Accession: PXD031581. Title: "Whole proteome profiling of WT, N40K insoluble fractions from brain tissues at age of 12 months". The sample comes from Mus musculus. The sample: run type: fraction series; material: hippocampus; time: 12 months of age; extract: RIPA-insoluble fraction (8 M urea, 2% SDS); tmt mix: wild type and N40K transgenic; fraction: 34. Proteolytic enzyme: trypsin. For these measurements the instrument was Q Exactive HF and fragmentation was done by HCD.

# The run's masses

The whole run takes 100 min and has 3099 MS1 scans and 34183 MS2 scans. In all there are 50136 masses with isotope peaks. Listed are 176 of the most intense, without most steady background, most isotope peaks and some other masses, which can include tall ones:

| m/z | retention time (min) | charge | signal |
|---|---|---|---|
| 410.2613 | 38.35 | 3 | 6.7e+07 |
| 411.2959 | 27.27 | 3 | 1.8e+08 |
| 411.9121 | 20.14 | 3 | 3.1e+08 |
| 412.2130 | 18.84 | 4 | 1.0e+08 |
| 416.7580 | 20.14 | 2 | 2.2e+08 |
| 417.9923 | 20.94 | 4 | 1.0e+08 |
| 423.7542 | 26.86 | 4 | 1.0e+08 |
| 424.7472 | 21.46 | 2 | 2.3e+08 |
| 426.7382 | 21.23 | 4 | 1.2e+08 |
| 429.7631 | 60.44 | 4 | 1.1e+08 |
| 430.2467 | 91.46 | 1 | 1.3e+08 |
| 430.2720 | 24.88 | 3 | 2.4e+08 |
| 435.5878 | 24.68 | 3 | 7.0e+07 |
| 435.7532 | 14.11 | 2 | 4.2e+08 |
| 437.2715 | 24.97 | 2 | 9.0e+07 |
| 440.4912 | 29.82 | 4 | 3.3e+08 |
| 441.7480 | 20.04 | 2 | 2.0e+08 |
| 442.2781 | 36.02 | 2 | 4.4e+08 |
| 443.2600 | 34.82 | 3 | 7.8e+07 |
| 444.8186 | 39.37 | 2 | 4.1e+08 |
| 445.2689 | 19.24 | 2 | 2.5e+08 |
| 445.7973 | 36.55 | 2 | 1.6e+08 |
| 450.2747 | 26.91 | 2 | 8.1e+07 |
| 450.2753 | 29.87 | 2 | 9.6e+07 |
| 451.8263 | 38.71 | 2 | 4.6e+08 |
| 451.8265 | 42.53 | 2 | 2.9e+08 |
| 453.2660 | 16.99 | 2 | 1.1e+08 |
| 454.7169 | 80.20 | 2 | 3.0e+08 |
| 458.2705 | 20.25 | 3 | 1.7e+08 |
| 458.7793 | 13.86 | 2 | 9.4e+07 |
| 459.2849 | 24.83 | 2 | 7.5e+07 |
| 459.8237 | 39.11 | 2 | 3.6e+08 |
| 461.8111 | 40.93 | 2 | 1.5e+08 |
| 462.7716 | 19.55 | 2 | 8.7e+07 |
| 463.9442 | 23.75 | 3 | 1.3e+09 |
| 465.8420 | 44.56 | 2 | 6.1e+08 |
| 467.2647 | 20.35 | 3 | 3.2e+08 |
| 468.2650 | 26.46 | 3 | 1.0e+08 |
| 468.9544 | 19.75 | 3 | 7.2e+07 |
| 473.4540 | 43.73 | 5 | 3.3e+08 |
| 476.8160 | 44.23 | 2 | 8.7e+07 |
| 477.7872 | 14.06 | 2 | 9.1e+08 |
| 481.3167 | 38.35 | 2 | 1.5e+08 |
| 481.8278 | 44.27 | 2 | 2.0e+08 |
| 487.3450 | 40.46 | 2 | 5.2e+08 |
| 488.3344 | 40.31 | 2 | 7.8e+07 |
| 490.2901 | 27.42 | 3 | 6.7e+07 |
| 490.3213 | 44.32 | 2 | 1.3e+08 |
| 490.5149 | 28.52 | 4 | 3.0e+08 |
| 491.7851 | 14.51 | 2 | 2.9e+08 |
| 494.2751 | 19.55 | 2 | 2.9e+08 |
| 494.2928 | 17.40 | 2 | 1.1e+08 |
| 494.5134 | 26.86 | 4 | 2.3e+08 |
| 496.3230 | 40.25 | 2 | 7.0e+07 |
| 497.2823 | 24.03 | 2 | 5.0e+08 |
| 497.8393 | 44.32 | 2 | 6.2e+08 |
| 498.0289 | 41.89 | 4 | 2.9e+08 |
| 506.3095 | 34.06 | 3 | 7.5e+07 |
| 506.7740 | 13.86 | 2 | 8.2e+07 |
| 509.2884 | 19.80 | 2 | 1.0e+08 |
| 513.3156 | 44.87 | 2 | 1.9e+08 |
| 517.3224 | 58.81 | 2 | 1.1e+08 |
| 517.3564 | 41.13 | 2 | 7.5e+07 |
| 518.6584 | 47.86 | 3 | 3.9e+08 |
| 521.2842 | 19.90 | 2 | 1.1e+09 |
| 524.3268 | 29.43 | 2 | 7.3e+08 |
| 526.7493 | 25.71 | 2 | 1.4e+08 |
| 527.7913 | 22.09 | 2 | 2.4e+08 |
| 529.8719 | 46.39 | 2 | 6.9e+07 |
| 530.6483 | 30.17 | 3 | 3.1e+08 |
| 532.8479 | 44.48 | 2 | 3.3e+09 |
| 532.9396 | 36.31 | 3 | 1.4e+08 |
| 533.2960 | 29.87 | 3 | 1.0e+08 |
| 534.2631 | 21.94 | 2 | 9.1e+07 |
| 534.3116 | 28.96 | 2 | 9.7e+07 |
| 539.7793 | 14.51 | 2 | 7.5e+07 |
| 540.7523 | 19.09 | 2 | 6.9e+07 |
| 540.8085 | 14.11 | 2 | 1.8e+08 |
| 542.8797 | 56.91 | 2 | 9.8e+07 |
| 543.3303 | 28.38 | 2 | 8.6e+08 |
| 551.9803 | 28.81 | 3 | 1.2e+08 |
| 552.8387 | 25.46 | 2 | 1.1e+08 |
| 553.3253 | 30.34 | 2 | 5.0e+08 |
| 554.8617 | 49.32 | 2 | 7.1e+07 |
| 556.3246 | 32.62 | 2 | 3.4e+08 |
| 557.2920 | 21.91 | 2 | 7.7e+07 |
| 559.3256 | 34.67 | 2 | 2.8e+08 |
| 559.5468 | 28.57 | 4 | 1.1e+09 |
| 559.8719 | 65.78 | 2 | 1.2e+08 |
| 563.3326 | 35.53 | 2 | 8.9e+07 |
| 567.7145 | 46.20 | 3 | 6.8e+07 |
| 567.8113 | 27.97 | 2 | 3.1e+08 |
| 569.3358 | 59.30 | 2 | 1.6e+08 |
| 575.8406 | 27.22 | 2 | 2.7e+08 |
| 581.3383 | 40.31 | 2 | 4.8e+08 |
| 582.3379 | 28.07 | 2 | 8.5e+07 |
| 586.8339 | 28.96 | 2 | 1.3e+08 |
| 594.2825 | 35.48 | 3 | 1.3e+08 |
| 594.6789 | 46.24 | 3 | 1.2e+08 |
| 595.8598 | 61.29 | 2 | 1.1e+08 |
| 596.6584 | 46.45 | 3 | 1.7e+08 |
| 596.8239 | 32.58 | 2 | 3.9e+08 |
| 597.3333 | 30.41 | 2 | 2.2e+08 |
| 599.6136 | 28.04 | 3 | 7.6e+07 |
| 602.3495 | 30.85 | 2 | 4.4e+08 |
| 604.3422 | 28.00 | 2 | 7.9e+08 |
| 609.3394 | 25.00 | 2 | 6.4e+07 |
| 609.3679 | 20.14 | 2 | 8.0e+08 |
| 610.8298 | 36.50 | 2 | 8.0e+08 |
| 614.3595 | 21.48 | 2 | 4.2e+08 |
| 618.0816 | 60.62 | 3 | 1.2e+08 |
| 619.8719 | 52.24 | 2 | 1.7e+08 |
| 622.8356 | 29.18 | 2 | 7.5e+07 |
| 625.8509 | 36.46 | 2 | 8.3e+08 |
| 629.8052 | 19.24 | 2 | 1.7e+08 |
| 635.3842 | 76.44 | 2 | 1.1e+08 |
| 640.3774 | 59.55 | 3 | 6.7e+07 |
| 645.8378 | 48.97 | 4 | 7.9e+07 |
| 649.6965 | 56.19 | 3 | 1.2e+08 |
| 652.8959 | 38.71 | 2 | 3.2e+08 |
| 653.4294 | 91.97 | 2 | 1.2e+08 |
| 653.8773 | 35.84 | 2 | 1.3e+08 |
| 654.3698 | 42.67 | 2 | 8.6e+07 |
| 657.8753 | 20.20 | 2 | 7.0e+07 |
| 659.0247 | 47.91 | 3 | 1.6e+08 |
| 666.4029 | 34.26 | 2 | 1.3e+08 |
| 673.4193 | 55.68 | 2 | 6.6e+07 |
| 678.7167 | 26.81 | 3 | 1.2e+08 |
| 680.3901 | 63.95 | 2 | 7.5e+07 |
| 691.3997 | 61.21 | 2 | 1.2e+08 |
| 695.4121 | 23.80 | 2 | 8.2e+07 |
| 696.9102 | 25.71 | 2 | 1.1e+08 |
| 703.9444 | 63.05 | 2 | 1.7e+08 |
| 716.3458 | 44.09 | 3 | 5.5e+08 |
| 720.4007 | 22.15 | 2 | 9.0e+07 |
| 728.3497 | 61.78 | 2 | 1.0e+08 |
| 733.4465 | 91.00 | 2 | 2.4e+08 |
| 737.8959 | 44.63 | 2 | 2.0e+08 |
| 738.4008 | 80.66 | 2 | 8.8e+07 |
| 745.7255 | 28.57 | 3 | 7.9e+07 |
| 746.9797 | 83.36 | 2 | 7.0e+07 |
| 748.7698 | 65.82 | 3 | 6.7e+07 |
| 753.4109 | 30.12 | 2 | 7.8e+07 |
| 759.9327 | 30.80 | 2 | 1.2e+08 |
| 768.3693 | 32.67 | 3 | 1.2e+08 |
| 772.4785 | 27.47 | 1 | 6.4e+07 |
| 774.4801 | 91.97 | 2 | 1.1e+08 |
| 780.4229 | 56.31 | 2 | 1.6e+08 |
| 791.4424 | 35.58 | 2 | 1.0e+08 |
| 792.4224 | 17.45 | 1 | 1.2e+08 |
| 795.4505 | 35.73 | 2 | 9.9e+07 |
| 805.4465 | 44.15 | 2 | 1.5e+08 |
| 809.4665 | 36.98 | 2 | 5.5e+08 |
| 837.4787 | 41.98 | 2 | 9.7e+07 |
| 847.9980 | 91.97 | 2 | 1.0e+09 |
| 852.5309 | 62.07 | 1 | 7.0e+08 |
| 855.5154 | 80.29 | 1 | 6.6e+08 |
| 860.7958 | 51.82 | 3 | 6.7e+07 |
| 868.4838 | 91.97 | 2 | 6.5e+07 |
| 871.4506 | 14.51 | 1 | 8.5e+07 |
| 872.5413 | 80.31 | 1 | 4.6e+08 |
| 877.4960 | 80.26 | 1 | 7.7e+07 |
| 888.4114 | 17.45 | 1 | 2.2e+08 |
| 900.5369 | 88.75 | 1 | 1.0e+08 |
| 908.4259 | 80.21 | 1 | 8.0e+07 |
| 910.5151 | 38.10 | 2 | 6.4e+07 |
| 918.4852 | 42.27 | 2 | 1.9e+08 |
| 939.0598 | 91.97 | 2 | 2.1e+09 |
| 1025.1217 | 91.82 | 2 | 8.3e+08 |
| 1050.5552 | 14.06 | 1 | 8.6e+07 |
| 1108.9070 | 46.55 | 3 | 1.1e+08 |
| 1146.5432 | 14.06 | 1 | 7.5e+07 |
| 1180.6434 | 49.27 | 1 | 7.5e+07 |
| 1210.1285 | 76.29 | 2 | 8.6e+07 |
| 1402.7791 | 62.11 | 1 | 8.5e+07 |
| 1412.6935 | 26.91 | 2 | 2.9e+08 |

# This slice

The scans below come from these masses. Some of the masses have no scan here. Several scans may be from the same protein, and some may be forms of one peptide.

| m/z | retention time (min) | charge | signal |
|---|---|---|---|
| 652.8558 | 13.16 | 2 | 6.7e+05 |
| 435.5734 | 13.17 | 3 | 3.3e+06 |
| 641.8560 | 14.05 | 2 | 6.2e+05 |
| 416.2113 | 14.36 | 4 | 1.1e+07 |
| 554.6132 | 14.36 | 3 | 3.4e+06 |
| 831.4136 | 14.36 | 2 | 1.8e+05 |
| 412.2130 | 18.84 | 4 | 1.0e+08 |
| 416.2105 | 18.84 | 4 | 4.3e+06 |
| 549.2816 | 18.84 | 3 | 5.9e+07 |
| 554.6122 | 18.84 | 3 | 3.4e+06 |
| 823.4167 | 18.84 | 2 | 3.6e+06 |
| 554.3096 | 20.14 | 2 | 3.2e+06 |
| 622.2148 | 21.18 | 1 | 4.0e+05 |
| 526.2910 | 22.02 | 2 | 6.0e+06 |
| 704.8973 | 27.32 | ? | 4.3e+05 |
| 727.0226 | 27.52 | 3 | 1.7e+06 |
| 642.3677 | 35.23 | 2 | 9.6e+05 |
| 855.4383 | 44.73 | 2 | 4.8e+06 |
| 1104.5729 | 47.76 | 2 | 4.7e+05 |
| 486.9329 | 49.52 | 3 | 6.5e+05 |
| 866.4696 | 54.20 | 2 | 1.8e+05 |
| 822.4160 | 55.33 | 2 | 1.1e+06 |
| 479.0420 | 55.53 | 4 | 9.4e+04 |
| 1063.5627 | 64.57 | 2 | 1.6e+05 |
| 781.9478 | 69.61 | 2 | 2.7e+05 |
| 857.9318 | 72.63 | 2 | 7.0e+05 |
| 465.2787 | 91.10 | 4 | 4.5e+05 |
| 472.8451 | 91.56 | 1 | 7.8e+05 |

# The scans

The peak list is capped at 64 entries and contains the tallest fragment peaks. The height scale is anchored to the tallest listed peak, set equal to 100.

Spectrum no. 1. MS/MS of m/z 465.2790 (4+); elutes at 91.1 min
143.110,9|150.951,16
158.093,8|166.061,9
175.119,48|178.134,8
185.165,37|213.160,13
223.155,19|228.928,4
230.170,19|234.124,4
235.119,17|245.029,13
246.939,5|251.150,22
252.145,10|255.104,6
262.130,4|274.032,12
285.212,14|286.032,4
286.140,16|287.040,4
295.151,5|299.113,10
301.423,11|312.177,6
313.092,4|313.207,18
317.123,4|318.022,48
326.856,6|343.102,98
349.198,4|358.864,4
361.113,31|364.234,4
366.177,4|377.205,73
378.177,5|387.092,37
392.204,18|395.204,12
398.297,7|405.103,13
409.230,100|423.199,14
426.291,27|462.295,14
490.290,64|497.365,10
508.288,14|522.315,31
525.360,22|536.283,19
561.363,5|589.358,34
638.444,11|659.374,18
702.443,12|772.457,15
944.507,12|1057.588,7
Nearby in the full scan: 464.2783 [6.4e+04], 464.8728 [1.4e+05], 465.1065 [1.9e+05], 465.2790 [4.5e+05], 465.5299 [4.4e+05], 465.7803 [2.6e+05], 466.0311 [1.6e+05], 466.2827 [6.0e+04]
Candidate: [TMT6plex]-M[Oxidation]LVLVLGDLHIPHR
Probability: 99%
From: Vacuolar protein sorting-associated protein 29 (Vps29, Q9QZ88)
Peak identities: 158.093 [y1-NH3+]; 175.119 [y1+]; 230.170 [intact tag]; 286.140 [internal-LGD]; 295.151 [y2-NH3+]; 312.177 [y2+]; 364.234 [internal-LHI]; 366.177 [internal-DLH]; 377.205 [b1+]; 392.204 [y3-NH3+]; 409.230 [y3+]; 423.199 [internal-GDLH]; 426.291 [b2-CH4SO+]; 462.295 [a2+]; 490.290 [b2+]; 522.315 [y4+]; 525.360 [b3-CH4SO+]; 561.363 [a3+]; 589.358 [b3+]; 638.444 [b4-CH4SO+]; 659.374 [y5+]; 702.443 [b4+]; 772.457 [y6+]; 944.507 [y8+]; 1057.588 [y9+]

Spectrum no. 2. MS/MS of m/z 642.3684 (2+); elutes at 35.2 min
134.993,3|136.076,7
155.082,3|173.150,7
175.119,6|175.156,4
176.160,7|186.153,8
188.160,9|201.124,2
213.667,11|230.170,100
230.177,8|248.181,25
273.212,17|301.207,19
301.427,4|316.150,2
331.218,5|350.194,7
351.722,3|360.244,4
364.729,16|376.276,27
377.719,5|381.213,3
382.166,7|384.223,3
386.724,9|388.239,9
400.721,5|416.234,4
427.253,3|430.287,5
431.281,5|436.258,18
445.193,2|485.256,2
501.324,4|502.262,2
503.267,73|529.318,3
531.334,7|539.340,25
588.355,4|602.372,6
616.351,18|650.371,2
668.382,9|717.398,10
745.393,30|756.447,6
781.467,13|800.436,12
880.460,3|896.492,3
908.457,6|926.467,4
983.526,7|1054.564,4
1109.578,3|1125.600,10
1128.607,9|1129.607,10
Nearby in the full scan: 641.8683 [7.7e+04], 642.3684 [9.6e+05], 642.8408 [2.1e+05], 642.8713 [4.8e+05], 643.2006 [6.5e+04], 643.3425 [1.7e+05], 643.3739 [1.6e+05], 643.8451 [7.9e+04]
Candidate: [TMT6plex]-ASDLEYK[TMT6plex]
Probability: 99%
From: U3 small nucleolar RNA-associated protein 6 homolog (Utp6, Q8VCY6)
Peak identities: 136.076 [immonium Y]; 230.170 [intact tag]; 273.212 [a1+]; 301.207 [b1+]; 316.150 [internal-SDL]; 360.244 [a2+]; 376.276 [y1+]; 388.239 [b2+]; 445.193 [internal-SDLE]; 485.256 [b3-H2O+]; 503.267 [b3+]; 539.340 [y2+]; 588.355 [a4+]; 616.351 [b4+]; 650.371 [y3-H2O+]; 668.382 [y3+]; 717.398 [a5+]; 745.393 [b5+]; 781.467 [y4+]; 880.460 [a6+]; 896.492 [y5+]; 908.457 [b6+]; 983.526 [y6+]

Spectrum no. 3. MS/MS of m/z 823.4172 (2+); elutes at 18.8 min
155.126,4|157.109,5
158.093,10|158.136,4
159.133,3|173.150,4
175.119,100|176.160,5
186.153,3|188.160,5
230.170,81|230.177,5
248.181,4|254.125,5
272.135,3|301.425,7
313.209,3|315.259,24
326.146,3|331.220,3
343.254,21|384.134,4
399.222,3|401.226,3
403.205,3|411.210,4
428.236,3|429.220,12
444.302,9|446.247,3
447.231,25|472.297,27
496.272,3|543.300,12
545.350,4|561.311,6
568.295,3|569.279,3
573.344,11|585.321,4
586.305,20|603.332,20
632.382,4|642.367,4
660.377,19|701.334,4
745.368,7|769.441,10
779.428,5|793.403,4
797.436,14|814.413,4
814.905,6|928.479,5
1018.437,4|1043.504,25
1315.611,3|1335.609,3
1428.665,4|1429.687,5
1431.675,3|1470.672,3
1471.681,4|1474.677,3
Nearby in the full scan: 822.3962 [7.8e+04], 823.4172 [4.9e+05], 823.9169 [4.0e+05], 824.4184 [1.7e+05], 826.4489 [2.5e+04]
Candidate: [TMT6plex]-IETSHMDGTNRR
Probability: 99%
From: Nidogen-1 (Nid1, P10493)
Peak identities: 157.109 [y1-H2O+]; 158.093 [y1-NH3+]; 175.119 [y1+]; 230.170 [intact tag]; 313.209 [y2-H2O+]; 315.259 [a1+]; 326.146 [internal-TSH]; 331.220 [y2+]; 343.254 [b1+]; 384.134 [internal-HMD]; 428.236 [y3-NH3+]; 429.220 [internal-GTNR]; 444.302 [a2+]; 472.297 [b2+]; 545.350 [a3+]; 573.344 [b3+]; 585.321 [y5-H2O+]; 586.305 [y5-NH3+]; 603.332 [y5+]; 632.382 [a4+]; 642.367 [b4-H2O+]; 660.377 [b4+]; 701.334 [y6-NH3+]; 769.441 [a5+]; 779.428 [b5-H2O+]; 797.436 [b5+]; 814.413 [p-H2O++]; 814.905 [p-NH3++]; 928.479 [b6+]; 1043.504 [b7+]; 1315.611 [b10+]

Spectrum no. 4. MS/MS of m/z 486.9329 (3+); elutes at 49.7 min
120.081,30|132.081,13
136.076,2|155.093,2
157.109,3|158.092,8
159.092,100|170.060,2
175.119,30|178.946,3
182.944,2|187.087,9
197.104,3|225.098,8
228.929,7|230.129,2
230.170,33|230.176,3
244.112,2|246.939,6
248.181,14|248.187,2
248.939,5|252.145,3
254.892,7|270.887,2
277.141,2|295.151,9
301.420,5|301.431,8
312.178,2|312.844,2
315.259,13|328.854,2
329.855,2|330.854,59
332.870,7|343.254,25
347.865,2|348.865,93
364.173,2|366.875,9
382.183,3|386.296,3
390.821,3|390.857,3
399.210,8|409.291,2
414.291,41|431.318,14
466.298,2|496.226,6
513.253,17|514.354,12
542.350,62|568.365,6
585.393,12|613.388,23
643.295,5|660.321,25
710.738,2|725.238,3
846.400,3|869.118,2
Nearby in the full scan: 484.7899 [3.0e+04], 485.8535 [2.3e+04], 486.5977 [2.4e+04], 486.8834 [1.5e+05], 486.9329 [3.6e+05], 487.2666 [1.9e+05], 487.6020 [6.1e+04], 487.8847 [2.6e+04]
Candidate: [TMT6plex]-LAQAWFNSHR
Probability: 99%
From: PAT complex subunit CCDC47 (Ccdc47, Q9D024)
Peak identities: 120.081 [immonium F]; 157.109 [y1-H2O+]; 158.092 [y1-NH3+]; 159.092 [immonium W]; 175.119 [y1+]; 197.104 [internal-SH-CO]; 225.098 [internal-SH]; 230.170 [intact tag]; 295.151 [y2-NH3+]; 312.178 [y2+]; 315.259 [a1+]; 343.254 [b1+]; 382.183 [y3-NH3+]; 386.296 [a2+]; 399.210 [y3+]; 414.291 [b2+]; 496.226 [y4-NH3+]; 513.253 [y4+]; 514.354 [a3+]; 542.350 [b3+]; 585.393 [a4+]; 613.388 [b4+]; 643.295 [y5-NH3+]; 660.321 [y5+]; 846.400 [y6+]

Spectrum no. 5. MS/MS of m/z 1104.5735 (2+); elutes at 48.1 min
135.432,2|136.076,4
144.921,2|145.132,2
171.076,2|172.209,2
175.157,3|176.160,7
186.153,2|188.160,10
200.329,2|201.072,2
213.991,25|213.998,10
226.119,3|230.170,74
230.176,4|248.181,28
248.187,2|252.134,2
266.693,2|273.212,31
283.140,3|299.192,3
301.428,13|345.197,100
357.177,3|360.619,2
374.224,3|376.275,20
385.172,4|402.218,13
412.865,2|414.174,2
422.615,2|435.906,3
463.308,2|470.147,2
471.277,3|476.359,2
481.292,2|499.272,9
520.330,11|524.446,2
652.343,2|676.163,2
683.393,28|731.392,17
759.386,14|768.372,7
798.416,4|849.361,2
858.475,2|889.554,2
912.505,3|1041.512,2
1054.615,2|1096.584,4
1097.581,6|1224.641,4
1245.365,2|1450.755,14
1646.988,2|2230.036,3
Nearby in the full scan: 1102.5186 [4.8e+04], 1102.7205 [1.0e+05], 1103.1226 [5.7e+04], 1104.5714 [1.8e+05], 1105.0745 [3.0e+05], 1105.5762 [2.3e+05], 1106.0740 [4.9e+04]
Candidate: [TMT6plex]-N[Deamidated]GPPYPQGAGQLDYGSK[TMT6plex]
Probability: 99%
From: Rho GTPase-activating protein 32 (Arhgap32, Q811P8)
Peak identities: 136.076 [immonium Y]; 230.170 [intact tag]; 252.134 [internal-GPP]; 283.140 [internal-PQG]; 345.197 [b1+]; 357.177 [internal-QLD]; 374.224 [a2+]; 376.275 [y1+]; 402.218 [b2+]; 463.308 [y2+]; 471.277 [a3+]; 499.272 [b3+]; 520.330 [y3+]; 683.393 [y4+]; 731.392 [a5+]; 759.386 [b5+]; 798.416 [y5+]; 1041.512 [b8+]; 1096.584 [y8+]; 1224.641 [y10+]

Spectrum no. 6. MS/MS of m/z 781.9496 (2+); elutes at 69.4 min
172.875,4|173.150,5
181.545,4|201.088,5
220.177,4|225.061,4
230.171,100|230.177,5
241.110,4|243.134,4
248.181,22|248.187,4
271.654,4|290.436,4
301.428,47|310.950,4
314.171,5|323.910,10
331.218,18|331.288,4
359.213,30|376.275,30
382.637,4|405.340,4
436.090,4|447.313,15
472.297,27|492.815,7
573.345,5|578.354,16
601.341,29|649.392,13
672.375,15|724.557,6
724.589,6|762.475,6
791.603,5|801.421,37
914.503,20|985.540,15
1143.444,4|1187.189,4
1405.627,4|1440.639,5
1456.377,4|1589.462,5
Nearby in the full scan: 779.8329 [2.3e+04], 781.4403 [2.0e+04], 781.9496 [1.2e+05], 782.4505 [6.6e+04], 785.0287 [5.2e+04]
Candidate: [TMT6plex]-ELEAELAMAK[TMT6plex]
Probability: 99%
From: Kazrin (Kazn, Q69ZS8)
Peak identities: 201.088 [internal-EA]; 230.171 [intact tag]; 243.134 [internal-LE]; 314.171 [internal-LEA]; 331.218 [a1+]; 359.213 [b1+]; 376.275 [y1+]; 447.313 [y2+]; 472.297 [b2+]; 573.345 [a3+]; 578.354 [y3+]; 601.341 [b3+]; 649.392 [y4+]; 672.375 [b4+]; 762.475 [y5+]; 801.421 [b5+]; 914.503 [b6+]; 985.540 [b7+]

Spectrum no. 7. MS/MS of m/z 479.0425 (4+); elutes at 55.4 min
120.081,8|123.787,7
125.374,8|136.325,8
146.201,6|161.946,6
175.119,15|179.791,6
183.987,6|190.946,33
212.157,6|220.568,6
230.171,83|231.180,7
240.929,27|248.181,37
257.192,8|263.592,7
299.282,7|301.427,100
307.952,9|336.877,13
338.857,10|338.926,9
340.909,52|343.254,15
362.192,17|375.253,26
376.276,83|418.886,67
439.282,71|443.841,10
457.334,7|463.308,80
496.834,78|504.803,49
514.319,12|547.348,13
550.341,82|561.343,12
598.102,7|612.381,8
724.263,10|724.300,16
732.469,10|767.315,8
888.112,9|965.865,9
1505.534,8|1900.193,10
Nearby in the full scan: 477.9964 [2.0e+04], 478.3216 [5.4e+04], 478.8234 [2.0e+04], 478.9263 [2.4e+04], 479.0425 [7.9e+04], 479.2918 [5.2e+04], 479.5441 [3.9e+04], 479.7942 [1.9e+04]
Candidate: [TMT6plex]-LRLHQMIELSSK[TMT6plex]
Probability: 99%
From: Heat shock 70 kDa protein 12A (Hspa12a, Q8K0U4)
Peak identities: 230.171 [intact tag]; 343.254 [b1+]; 375.253 [b4++]; 376.276 [y1+]; 439.282 [b5++]; 463.308 [y2+]; 504.803 [b6++]; 550.341 [y3+]; 561.343 [b7++]; 732.469 [b4-NH3+]

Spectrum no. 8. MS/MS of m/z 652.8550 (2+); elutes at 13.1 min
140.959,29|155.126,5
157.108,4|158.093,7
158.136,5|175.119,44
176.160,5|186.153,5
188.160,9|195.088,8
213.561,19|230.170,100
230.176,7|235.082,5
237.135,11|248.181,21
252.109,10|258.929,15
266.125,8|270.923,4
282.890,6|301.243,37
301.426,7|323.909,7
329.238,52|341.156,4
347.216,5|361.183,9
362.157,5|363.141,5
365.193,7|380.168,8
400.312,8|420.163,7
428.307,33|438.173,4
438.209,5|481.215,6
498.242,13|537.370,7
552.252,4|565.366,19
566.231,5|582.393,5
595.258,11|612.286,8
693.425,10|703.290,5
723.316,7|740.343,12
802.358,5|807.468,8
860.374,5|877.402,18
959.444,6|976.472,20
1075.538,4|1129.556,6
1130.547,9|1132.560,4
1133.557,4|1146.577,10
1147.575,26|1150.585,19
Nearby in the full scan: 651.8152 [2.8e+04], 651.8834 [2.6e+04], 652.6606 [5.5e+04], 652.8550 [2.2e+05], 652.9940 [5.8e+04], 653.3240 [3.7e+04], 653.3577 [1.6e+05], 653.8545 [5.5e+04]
Candidate: [TMT6plex]-VVHQNHGER
Probability: 99%
From: Unconventional myosin-Ic (Myo1c, Q9WTI7)
Peak identities: 157.108 [y1-H2O+]; 158.093 [y1-NH3+]; 175.119 [y1+]; 195.088 [internal-HG]; 230.170 [intact tag]; 237.135 [internal-VH]; 252.109 [internal-NH]; 266.125 [internal-HQ]; 301.243 [a1+]; 329.238 [b1+]; 347.216 [b4++]; 361.183 [y3+]; 365.193 [internal-VHQ]; 380.168 [internal-HQN]; 400.312 [a2+]; 428.307 [b2+]; 438.173 [internal-NHGE]; 481.215 [y4-NH3+]; 498.242 [y4+]; 537.370 [a3+]; 565.366 [b3+]; 595.258 [y5-NH3+]; 612.286 [y5+]; 693.425 [b4+]; 723.316 [y6-NH3+]; 740.343 [y6+]; 807.468 [b5+]; 860.374 [y7-NH3+]; 877.402 [y7+]; 959.444 [y8-NH3+]; 976.472 [y8+]

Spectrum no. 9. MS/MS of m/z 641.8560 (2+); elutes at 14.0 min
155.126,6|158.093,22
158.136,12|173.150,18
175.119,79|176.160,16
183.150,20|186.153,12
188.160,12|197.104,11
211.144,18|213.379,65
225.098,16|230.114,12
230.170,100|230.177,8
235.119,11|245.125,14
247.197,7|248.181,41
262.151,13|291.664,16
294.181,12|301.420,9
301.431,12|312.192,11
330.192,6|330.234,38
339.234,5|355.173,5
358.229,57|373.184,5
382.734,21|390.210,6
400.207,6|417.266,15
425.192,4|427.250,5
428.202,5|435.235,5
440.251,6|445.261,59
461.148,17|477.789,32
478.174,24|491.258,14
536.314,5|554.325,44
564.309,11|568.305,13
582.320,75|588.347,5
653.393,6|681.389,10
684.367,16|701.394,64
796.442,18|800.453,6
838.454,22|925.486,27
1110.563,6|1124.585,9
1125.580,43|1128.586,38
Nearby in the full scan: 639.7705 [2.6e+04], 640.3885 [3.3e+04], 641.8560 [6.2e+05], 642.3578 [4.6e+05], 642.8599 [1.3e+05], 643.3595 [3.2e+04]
Candidate: [TMT6plex]-QSHPLTQSR
Probability: 99%
From: Tensin-1 (Tns1, E9Q0S6)
Peak identities: 158.093 [y1-NH3+]; 175.119 [y1+]; 183.150 [internal-PL-CO]; 197.104 [internal-SH-CO]; 211.144 [internal-PL]; 225.098 [internal-SH]; 230.114 [internal-TQ]; 230.170 [intact tag]; 235.119 [internal-HP]; 245.125 [y2-NH3+]; 262.151 [y2+]; 294.181 [internal-PLT-H2O]; 312.192 [internal-PLT]; 330.234 [a1+]; 358.229 [b1+]; 373.184 [y3-NH3+]; 390.210 [y3+]; 417.266 [a2+]; 427.250 [b2-H2O+]; 435.235 [internal-SHPL]; 440.251 [internal-PLTQ]; 445.261 [b2+]; 491.258 [y4+]; 554.325 [a3+]; 564.309 [b3-H2O+]; 582.320 [b3+]; 684.367 [y6-NH3+]; 701.394 [y6+]; 838.454 [y7+]; 925.486 [y8+]

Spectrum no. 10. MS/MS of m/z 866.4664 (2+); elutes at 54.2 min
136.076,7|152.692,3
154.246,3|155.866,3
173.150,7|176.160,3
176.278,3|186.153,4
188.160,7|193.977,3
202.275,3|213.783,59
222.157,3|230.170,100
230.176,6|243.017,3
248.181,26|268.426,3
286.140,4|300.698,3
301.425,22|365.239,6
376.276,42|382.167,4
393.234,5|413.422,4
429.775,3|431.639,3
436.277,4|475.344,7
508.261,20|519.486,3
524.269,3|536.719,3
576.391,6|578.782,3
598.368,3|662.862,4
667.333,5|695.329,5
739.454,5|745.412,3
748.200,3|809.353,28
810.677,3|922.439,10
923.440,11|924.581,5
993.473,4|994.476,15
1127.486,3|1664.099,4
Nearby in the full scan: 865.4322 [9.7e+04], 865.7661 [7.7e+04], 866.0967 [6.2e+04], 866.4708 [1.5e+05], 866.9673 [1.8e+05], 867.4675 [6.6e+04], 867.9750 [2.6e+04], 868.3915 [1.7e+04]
Candidate: [TMT6plex]-YDGEDLAYTVK[TMT6plex]
Probability: 99%
From: Fibronectin type-III domain-containing protein 3A (Fndc3a, Q8BX90)
Peak identities: 136.076 [immonium Y]; 230.170 [intact tag]; 365.239 [a1+]; 376.276 [y1+]; 393.234 [b1+]; 475.344 [y2+]; 508.261 [b2+]; 576.391 [y3+]; 739.454 [y4+]; 809.353 [b5+]; 922.439 [b6+]; 923.440 [b6+ 13C]; 993.473 [b7+]

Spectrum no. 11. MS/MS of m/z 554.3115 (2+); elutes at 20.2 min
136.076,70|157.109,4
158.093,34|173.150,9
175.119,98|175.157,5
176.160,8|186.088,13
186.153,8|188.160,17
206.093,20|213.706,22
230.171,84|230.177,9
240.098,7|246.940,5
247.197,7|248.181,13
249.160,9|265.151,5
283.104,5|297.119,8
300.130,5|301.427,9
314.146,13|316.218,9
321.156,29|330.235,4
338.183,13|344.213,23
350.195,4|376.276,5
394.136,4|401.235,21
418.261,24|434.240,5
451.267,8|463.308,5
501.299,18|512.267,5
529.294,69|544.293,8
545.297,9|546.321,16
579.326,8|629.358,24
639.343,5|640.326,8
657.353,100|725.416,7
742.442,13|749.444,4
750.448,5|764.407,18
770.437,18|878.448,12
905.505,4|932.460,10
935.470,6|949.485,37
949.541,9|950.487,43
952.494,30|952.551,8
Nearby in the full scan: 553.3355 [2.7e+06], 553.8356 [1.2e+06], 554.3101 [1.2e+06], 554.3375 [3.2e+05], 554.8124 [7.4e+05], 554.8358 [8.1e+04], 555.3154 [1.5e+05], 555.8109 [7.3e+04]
Candidate: [TMT6plex]-NGQQLYR
Probability: 99%
From: Protein EFR3 homolog A (Efr3a, Q8BG67)
Peak identities: 136.076 [immonium Y]; 157.109 [y1-H2O+]; 158.093 [y1-NH3+]; 175.119 [y1+]; 186.088 [internal-GQ]; 230.171 [intact tag]; 314.146 [internal-GQQ]; 316.218 [a1+]; 321.156 [y2-NH3+]; 338.183 [y2+]; 344.213 [b1+]; 401.235 [b2+]; 434.240 [y3-NH3+]; 451.267 [y3+]; 501.299 [a3+]; 512.267 [b3-NH3+]; 529.294 [b3+]; 579.326 [y4+]; 629.358 [a4+]; 639.343 [b4-H2O+]; 640.326 [b4-NH3+]; 657.353 [b4+]; 742.442 [a5+]; 764.407 [y6+]; 770.437 [b5+]

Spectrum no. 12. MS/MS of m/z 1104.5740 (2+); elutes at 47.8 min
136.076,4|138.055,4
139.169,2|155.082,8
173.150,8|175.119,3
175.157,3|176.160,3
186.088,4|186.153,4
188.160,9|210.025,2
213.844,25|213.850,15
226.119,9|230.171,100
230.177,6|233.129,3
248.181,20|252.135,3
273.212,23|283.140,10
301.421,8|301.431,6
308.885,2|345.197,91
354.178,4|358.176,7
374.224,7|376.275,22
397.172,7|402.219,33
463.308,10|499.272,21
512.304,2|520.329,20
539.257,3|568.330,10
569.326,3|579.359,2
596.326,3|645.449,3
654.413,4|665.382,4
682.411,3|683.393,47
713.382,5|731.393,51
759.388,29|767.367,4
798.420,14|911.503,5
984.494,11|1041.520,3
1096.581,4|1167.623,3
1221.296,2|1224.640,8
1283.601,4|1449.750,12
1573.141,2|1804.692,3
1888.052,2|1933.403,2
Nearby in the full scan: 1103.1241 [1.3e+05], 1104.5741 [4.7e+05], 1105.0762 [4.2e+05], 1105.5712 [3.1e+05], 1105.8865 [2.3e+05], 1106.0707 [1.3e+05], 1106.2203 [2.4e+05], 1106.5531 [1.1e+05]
The same precursor as scan 5 and at about the same time. Shared peaks include scan 5's b8+, y1+, y2+, y3+, y4+, y5+, y8+ and y10+.
Candidate: [TMT6plex]-N[Deamidated]GPPYPQGAGQLDYGSK[TMT6plex]
Probability: 99%
From: Rho GTPase-activating protein 32 (Arhgap32, Q811P8)
Peak identities: 136.076 [immonium Y]; 155.082 [internal-GP]; 186.088 [internal-QG]; 226.119 [internal-PQ]; 230.171 [intact tag]; 252.135 [internal-GPP]; 283.140 [internal-PQG]; 345.197 [b1+]; 354.178 [internal-PQGA]; 358.176 [internal-PPY]; 374.224 [a2+]; 376.275 [y1+]; 402.219 [b2+]; 463.308 [y2+]; 499.272 [b3+]; 520.329 [y3+]; 539.257 [internal-PQGAGQ]; 568.330 [a4+]; 596.326 [b4+]; 665.382 [y4-H2O+]; 683.393 [y4+]; 731.393 [a5+]; 759.388 [b5+]; 798.420 [y5+]; 911.503 [y6+]; 984.494 [b7+]; 1041.520 [b8+]; 1096.581 [y8+]; 1167.623 [y9+]; 1224.640 [y10+]; 1449.750 [y12+]

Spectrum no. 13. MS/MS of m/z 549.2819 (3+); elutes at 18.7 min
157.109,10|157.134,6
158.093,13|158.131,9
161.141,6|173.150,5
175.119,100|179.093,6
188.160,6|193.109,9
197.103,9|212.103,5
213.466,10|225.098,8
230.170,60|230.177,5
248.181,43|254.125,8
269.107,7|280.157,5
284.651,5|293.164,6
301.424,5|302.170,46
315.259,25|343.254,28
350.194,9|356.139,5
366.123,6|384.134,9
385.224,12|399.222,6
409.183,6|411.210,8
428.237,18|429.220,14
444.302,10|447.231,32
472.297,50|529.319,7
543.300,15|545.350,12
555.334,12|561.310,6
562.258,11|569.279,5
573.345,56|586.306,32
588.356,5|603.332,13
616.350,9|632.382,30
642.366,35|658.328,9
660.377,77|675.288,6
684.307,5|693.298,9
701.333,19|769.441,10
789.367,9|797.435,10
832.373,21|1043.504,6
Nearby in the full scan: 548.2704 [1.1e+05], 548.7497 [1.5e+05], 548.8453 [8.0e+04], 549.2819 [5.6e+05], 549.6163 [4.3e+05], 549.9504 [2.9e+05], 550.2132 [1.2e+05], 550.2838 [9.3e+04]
The same neutral mass as scan 3, at another charge and at about the same time. The peaks in common include scan 3's b1+, b2+, b3+, b4+, b5+, b7+, y1+ and y5+.
Candidate: [TMT6plex]-IETSHMDGTNRR
Probability: 99%
From: Nidogen-1 (Nid1, P10493)
Peak identities: 157.109 [y1-H2O+]; 158.093 [y1-NH3+]; 175.119 [y1+]; 197.103 [internal-SH-CO]; 225.098 [internal-SH]; 230.170 [intact tag]; 269.107 [internal-HM]; 293.164 [y5-H2O++]; 302.170 [y5++]; 315.259 [a1+]; 343.254 [b1+]; 356.139 [internal-SHM]; 384.134 [internal-HMD]; 399.222 [b5++]; 428.237 [y3-NH3+]; 429.220 [internal-GTNR]; 444.302 [a2+]; 472.297 [b2+]; 545.350 [a3+]; 555.334 [b3-H2O+]; 573.345 [b3+]; 586.306 [y5-NH3+]; 603.332 [y5+]; 632.382 [a4+]; 642.366 [b4-H2O+]; 660.377 [b4+]; 701.333 [y6-NH3+]; 769.441 [a5+]; 797.435 [b5+]; 832.373 [y7-NH3+]; 1043.504 [b7+]

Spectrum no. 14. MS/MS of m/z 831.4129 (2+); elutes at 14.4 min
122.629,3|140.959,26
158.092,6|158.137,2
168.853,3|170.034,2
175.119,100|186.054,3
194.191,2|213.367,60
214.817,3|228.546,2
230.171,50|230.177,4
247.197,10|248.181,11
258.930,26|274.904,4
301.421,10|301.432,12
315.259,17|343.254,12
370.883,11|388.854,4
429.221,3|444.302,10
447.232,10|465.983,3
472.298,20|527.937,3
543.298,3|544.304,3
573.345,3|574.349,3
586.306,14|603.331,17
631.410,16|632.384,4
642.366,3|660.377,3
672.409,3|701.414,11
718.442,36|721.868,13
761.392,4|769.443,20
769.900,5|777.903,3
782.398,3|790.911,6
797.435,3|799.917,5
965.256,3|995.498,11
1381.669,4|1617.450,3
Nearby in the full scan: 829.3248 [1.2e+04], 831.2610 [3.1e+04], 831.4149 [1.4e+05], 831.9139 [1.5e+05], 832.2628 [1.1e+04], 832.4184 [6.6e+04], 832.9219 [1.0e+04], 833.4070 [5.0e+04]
Compared with scan 13, the neutral mass is about 15.99 Da heavier. The peaks in common include that scan's b1+, b2+, b3+, b4+, b5+, y1+ and y5+.
Candidate: [TMT6plex]-IETSHM[Oxidation]DGTNRR
Probability: 99%
From: Nidogen-1 (Nid1, P10493)
Peak identities: 158.092 [y1-NH3+]; 175.119 [y1+]; 230.171 [intact tag]; 315.259 [a1+]; 343.254 [b1+]; 429.221 [internal-GTNR]; 444.302 [a2+]; 472.298 [b2+]; 573.345 [b3+]; 586.306 [y5-NH3+]; 603.331 [y5+]; 632.384 [a4+]; 642.366 [b4-H2O+]; 660.377 [b4+]; 769.443 [a5+]; 797.435 [b5+]; 995.498 [b7-CH4SO+]

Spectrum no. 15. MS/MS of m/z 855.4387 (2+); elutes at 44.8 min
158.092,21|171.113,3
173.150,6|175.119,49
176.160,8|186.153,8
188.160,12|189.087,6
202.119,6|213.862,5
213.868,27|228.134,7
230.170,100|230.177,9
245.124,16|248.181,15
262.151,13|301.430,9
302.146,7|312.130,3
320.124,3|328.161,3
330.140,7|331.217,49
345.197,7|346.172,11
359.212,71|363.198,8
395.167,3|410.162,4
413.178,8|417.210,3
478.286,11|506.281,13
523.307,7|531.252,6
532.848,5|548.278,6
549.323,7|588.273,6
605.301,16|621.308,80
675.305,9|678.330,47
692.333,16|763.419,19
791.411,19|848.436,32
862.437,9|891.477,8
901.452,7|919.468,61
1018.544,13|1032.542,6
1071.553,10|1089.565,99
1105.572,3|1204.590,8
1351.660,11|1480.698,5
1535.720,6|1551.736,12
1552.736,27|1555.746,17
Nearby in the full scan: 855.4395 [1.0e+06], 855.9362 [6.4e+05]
Candidate: [TMT6plex]-EFDGIGAVSGGGATSR
Probability: 99%
From: Galactocerebrosidase (Galc, P54818)
Peak identities: 158.092 [y1-NH3+]; 171.113 [internal-GI]; 175.119 [y1+]; 189.087 [internal-TS]; 228.134 [internal-GIG]; 230.170 [intact tag]; 245.124 [y2-NH3+]; 262.151 [y2+]; 320.124 [internal-FDG]; 331.217 [a1+]; 346.172 [y3-NH3+]; 359.212 [b1+]; 363.198 [y3+]; 417.210 [y4-NH3+]; 478.286 [a2+]; 506.281 [b2+]; 531.252 [y6-NH3+]; 548.278 [y6+]; 588.273 [y7-NH3+]; 605.301 [y7+]; 621.308 [b3+]; 675.305 [y8-NH3+]; 678.330 [b4+]; 692.333 [y8+]; 763.419 [a5+]; 791.411 [b5+]; 848.436 [b6+]; 862.437 [y10+]; 891.477 [a7+]; 919.468 [b7+]; 1018.544 [b8+]; 1032.542 [y12+]; 1071.553 [y13-H2O+]; 1089.565 [y13+]; 1105.572 [b9+]; 1204.590 [y14+]; 1351.660 [y15+]

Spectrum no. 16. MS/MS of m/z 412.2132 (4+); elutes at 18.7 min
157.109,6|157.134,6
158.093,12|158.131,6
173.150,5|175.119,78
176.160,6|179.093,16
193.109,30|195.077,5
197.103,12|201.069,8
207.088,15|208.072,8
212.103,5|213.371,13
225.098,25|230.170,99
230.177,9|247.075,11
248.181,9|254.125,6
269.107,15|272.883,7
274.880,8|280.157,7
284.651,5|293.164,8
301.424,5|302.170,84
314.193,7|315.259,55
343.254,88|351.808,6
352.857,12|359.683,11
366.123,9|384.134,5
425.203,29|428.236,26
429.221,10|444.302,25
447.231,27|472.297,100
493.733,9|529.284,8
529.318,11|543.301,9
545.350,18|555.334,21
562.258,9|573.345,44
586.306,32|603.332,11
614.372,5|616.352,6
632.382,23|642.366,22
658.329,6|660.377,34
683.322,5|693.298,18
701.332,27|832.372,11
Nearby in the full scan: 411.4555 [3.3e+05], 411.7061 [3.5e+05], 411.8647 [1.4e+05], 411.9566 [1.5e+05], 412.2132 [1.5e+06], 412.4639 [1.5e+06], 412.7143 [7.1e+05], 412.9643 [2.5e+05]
The same neutral mass as scan 13, at another charge and at about the same time. Shared peaks include that scan's b1+, b2+, b3+, b4+, y1+, y5+ and y5++.
Candidate: [TMT6plex]-IETSHMDGTNRR
Probability: 99%
From: Nidogen-1 (Nid1, P10493)
Peak identities: 157.109 [y1-H2O+]; 158.093 [y1-NH3+]; 175.119 [y1+]; 197.103 [internal-SH-CO]; 207.088 [internal-SH-H2O]; 225.098 [internal-SH]; 230.170 [intact tag]; 247.075 [internal-MD]; 269.107 [internal-HM]; 293.164 [y5-H2O++]; 302.170 [y5++]; 314.193 [y2-NH3+]; 315.259 [a1+]; 343.254 [b1+]; 359.683 [y6++]; 384.134 [internal-HMD]; 425.203 [y7++]; 428.236 [y3-NH3+]; 429.221 [internal-GTNR]; 444.302 [a2+]; 472.297 [b2+]; 493.733 [y8++]; 529.284 [y4-NH3+]; 545.350 [a3+]; 555.334 [b3-H2O+]; 573.345 [b3+]; 586.306 [y5-NH3+]; 603.332 [y5+]; 632.382 [a4+]; 642.366 [b4-H2O+]; 660.377 [b4+]; 701.332 [y6-NH3+]; 832.372 [y7-NH3+]

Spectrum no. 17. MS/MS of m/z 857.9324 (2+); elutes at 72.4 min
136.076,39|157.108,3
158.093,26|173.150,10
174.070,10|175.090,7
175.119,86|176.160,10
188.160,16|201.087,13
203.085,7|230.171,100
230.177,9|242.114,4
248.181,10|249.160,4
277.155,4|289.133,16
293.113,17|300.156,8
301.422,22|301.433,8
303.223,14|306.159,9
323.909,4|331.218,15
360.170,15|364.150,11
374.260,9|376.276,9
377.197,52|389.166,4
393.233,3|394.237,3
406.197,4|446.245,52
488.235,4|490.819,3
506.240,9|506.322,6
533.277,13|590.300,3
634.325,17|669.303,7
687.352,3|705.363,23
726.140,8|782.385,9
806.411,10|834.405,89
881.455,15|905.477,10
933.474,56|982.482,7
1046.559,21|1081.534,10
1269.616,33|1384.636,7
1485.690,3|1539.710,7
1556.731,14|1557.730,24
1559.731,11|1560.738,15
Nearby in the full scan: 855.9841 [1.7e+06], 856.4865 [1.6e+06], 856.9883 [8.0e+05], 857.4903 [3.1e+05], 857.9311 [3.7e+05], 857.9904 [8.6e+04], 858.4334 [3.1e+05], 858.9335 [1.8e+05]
Candidate: [TMT6plex]-TDSTAEVIYEAMR
Probability: 99%
From: DCC-interacting protein 13-beta (Appl2, Q8K3G9)
Peak identities: 136.076 [immonium Y]; 157.108 [y1-H2O+]; 158.093 [y1-NH3+]; 175.090 [internal-AM-CO]; 175.119 [y1+]; 201.087 [internal-AE]; 203.085 [internal-AM]; 230.171 [intact tag]; 249.160 [internal-IY-CO]; 277.155 [internal-IY]; 289.133 [y2-NH3+]; 293.113 [internal-YE]; 300.156 [internal-AEV]; 303.223 [a1+]; 306.159 [y2+]; 331.218 [b1+]; 360.170 [y3-NH3+]; 364.150 [internal-YEA]; 377.197 [y3+]; 389.166 [internal-STAE]; 406.197 [internal-IYE]; 446.245 [b2+]; 506.240 [y4+]; 533.277 [b3+]; 634.325 [b4+]; 669.303 [y5+]; 687.352 [b5-H2O+]; 705.363 [b5+]; 782.385 [y6+]; 806.411 [a6+]; 834.405 [b6+]; 881.455 [y7+]; 905.477 [a7+]; 933.474 [b7+]; 1046.559 [b8+]; 1081.534 [y9+]; 1269.616 [y11+]; 1384.636 [y12+]

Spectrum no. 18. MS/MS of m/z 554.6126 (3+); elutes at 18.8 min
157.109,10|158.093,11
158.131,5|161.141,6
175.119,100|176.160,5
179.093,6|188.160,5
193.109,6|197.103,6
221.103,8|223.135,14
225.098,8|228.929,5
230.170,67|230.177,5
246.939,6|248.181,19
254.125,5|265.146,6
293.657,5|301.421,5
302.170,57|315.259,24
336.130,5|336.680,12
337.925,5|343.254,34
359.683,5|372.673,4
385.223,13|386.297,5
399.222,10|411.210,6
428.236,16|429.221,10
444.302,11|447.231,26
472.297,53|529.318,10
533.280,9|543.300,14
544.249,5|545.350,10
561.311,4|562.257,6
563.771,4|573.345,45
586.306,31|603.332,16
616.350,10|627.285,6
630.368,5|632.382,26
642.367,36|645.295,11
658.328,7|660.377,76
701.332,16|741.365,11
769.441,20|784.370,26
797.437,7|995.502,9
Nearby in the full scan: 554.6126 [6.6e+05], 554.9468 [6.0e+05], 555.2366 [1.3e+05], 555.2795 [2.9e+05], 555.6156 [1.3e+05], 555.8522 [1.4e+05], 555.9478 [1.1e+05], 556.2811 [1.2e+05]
The same neutral mass as scan 14, in a different charge state, but 4 min later. Shared peaks include that scan's b1+, b2+, b3+, b4+, b5+, y1+ and y5+.
Candidate: [TMT6plex]-IETSHM[Oxidation]DGTNRR
Probability: 99%
From: Nidogen-1 (Nid1, P10493)
Peak identities: 157.109 [y1-H2O+]; 158.093 [y1-NH3+]; 175.119 [y1+]; 197.103 [internal-SH-CO]; 223.135 [y3++]; 225.098 [internal-SH]; 230.170 [intact tag]; 265.146 [y4-NH3++]; 293.657 [y5-NH3++]; 302.170 [y5++]; 315.259 [a1+]; 343.254 [b1+]; 359.683 [y6++]; 399.222 [b5++]; 428.236 [y3-NH3+]; 429.221 [internal-GTNR]; 444.302 [a2+]; 472.297 [b2+]; 533.280 [p-CH4SO+++]; 545.350 [a3+]; 573.345 [b3+]; 586.306 [y5-NH3+]; 603.332 [y5+]; 632.382 [a4+]; 642.367 [b4-H2O+]; 660.377 [b4+]; 701.332 [y6-NH3+]; 769.441 [a5+]; 797.437 [b5+]; 995.502 [b7-CH4SO+]

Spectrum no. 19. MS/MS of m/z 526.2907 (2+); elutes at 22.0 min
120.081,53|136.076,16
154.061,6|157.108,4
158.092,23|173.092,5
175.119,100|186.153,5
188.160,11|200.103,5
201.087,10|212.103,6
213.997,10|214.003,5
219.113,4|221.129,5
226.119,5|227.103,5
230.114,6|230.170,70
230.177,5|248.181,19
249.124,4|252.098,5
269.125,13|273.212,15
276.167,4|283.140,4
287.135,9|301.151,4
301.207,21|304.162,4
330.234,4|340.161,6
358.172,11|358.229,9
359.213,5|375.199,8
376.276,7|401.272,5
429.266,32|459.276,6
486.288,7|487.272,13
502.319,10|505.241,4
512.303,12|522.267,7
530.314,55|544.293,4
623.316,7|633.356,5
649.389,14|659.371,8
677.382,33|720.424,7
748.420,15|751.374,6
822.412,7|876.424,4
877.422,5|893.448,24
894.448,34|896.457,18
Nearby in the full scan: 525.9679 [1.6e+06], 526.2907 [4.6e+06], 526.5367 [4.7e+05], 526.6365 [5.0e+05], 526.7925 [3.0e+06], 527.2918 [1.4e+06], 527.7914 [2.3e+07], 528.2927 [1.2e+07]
Candidate: [TMT6plex]-AQTFAER
Probability: 99%
From: NMDA receptor synaptonuclear signaling and neuronal migration factor (Nsmf, Q99NF2)
Peak identities: 120.081 [immonium F]; 157.108 [y1-H2O+]; 158.092 [y1-NH3+]; 173.092 [internal-AE-CO]; 175.119 [y1+]; 201.087 [internal-AE]; 212.103 [internal-QT-H2O]; 219.113 [internal-FA]; 221.129 [internal-TF-CO]; 230.114 [internal-QT]; 230.170 [intact tag]; 249.124 [internal-TF]; 273.212 [a1+]; 287.135 [y2-NH3+]; 301.207 [b1+]; 304.162 [y2+]; 358.172 [y3-NH3+]; 375.199 [y3+]; 401.272 [a2+]; 429.266 [b2+]; 502.319 [a3+]; 505.241 [y4-NH3+]; 512.303 [b3-H2O+]; 522.267 [y4+]; 530.314 [b3+]; 623.316 [y5+]; 649.389 [a4+]; 659.371 [b4-H2O+]; 677.382 [b4+]; 720.424 [a5+]; 748.420 [b5+]; 751.374 [y6+]

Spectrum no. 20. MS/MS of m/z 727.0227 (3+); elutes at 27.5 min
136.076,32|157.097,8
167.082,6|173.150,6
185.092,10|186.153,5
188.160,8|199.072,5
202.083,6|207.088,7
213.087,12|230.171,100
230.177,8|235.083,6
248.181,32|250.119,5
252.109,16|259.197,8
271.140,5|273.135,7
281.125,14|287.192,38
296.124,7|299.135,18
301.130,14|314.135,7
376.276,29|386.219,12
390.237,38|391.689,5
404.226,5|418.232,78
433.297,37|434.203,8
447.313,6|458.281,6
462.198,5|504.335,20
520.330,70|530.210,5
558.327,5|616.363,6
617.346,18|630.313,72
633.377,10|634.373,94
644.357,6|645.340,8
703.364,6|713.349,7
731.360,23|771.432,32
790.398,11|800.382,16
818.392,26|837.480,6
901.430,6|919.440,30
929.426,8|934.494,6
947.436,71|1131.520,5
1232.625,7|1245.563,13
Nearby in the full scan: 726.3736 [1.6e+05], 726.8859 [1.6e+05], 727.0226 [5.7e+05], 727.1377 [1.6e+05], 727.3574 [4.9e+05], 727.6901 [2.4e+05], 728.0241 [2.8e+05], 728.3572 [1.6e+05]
Candidate: [TMT6plex]-GMPDTSEPSNYHNSGK[TMT6plex]
Probability: 99%
From: Rho GTPase-activating protein 32 (Arhgap32, Q811P8)
Peak identities: 136.076 [immonium Y]; 157.097 [internal-PS-CO]; 167.082 [internal-PS-H2O]; 185.092 [internal-PS]; 202.083 [internal-SN]; 213.087 [internal-PD]; 230.171 [intact tag]; 252.109 [internal-HN]; 259.197 [a1+]; 273.135 [internal-YH-CO]; 281.125 [internal-PSN-H2O]; 287.192 [b1+]; 296.124 [internal-PDT-H2O]; 299.135 [internal-PSN]; 301.130 [internal-YH]; 314.135 [internal-PDT]; 376.276 [y1+]; 386.219 [y5++]; 390.237 [a2+]; 418.232 [b2+]; 433.297 [y2+]; 462.198 [internal-PSNY]; 520.330 [y3+]; 530.210 [internal-PDTSE]; 616.363 [y4-H2O+]; 617.346 [y4-NH3+]; 630.313 [b4+]; 634.373 [y4+]; 703.364 [a5+]; 713.349 [b5-H2O+]; 731.360 [b5+]; 771.432 [y5+]; 790.398 [a6+]; 800.382 [b6-H2O+]; 818.392 [b6+]; 919.440 [a7+]; 929.426 [b7-H2O+]; 934.494 [y6+]; 947.436 [b7+]; 1131.520 [b9+]; 1232.625 [y9+]; 1245.563 [b10+]

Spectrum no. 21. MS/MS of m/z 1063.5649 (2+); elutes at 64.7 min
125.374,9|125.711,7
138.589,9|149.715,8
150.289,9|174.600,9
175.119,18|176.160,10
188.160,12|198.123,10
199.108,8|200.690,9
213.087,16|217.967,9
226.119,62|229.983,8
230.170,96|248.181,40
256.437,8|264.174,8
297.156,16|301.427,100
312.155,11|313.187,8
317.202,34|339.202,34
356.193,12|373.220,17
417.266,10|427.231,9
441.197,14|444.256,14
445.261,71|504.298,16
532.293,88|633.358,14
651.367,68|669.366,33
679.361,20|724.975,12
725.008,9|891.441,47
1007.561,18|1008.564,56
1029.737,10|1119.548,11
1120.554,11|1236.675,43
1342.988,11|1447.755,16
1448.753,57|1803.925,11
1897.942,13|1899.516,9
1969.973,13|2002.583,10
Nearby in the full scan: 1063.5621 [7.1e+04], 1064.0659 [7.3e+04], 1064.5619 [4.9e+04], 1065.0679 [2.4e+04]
Candidate: [TMT6plex]-SQSFPDVEPQLPQAPTR
Probability: 99%
From: Tensin-1 (Tns1, E9Q0S6)
Peak identities: 175.119 [y1+]; 230.170 [intact tag]; 297.156 [internal-PQA]; 312.155 [internal-PDV]; 317.202 [b1+]; 339.202 [internal-PQL]; 356.193 [y3-NH3+]; 373.220 [y3+]; 417.266 [a2+]; 427.231 [y4-NH3+]; 441.197 [internal-PDVE]; 444.256 [y4+]; 445.261 [b2+]; 504.298 [a3+]; 532.293 [b3+]; 651.367 [a4+]; 669.366 [y6+]; 679.361 [b4+]; 891.441 [b6+]; 1007.561 [y9+]; 1119.548 [b8+]; 1120.554 [b8+ 13C]; 1447.755 [y13+]

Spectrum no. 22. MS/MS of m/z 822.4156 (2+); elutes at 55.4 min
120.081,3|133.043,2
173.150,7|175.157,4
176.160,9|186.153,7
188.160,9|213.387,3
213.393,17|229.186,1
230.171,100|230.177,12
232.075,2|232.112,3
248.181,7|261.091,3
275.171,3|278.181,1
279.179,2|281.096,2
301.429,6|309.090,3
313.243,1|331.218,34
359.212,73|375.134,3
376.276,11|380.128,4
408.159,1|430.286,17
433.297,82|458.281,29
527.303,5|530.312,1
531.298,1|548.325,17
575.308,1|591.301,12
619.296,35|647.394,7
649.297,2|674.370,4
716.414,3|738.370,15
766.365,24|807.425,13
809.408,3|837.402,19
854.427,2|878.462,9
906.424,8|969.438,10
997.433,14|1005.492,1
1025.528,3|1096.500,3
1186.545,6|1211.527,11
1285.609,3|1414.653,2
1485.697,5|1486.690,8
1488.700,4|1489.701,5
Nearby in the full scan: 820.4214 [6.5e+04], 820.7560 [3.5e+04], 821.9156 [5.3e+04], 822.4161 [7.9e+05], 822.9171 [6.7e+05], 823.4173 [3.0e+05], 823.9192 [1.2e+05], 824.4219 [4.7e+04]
Candidate: no peptide assigned

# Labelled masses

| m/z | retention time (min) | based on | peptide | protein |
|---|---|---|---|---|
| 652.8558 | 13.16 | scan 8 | [TMT6plex]-VVHQNHGER | Myo1c |
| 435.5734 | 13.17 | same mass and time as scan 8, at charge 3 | [TMT6plex]-VVHQNHGER | Myo1c |
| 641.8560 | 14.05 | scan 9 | [TMT6plex]-QSHPLTQSR | Tns1 |
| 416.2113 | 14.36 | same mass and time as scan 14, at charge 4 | [TMT6plex]-IETSHM[Oxidation]DGTNRR | Nid1 |
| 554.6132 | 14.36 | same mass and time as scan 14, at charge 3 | [TMT6plex]-IETSHM[Oxidation]DGTNRR | Nid1 |
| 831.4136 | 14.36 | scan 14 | [TMT6plex]-IETSHM[Oxidation]DGTNRR | Nid1 |
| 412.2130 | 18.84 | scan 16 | [TMT6plex]-IETSHMDGTNRR | Nid1 |
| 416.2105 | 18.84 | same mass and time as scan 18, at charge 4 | [TMT6plex]-IETSHM[Oxidation]DGTNRR | Nid1 |
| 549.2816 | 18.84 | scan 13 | [TMT6plex]-IETSHMDGTNRR | Nid1 |
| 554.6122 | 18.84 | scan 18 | [TMT6plex]-IETSHM[Oxidation]DGTNRR | Nid1 |
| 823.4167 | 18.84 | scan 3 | [TMT6plex]-IETSHMDGTNRR | Nid1 |
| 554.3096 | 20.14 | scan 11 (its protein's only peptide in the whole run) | [TMT6plex]-NGQQLYR | Efr3a (rests on one peptide) |
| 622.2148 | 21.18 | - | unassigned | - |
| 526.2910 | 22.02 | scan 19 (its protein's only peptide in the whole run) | [TMT6plex]-AQTFAER | Nsmf (rests on one peptide) |
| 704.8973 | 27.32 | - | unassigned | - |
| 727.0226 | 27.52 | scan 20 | [TMT6plex]-GMPDTSEPSNYHNSGK[TMT6plex] | Arhgap32 |
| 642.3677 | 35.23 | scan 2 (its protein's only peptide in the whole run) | [TMT6plex]-ASDLEYK[TMT6plex] | Utp6 (rests on one peptide) |
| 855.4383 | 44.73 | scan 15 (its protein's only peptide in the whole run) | [TMT6plex]-EFDGIGAVSGGGATSR | Galc (rests on one peptide) |
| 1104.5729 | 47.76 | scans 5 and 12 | [TMT6plex]-N[Deamidated]GPPYPQGAGQLDYGSK[TMT6plex] | Arhgap32 |
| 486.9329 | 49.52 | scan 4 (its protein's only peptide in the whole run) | [TMT6plex]-LAQAWFNSHR | Ccdc47 (rests on one peptide) |
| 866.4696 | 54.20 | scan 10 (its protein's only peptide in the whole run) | [TMT6plex]-YDGEDLAYTVK[TMT6plex] | Fndc3a (rests on one peptide) |
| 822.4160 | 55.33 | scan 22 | unassigned | - |
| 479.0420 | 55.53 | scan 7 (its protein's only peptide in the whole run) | [TMT6plex]-LRLHQMIELSSK[TMT6plex] | Hspa12a (rests on one peptide) |
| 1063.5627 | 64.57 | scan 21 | [TMT6plex]-SQSFPDVEPQLPQAPTR | Tns1 |
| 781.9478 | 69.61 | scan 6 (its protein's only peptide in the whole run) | [TMT6plex]-ELEAELAMAK[TMT6plex] | Kazn (rests on one peptide) |
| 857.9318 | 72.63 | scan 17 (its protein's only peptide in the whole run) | [TMT6plex]-TDSTAEVIYEAMR | Appl2 (rests on one peptide) |
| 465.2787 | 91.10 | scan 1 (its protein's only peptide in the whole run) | [TMT6plex]-M[Oxidation]LVLVLGDLHIPHR | Vps29 (rests on one peptide) |
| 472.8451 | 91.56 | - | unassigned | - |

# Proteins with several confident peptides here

- Scans 5, 12 and 20: 2 peptides of Rho GTPase-activating protein 32 (Arhgap32, Q811P8). These scans cover residues 1896-1928 of its 2089 residues.
- Scans 9 and 21: 2 peptides of Tensin-1 (Tns1, E9Q0S6). These scans cover residues 790-806 and 921-929 of its 1888 residues.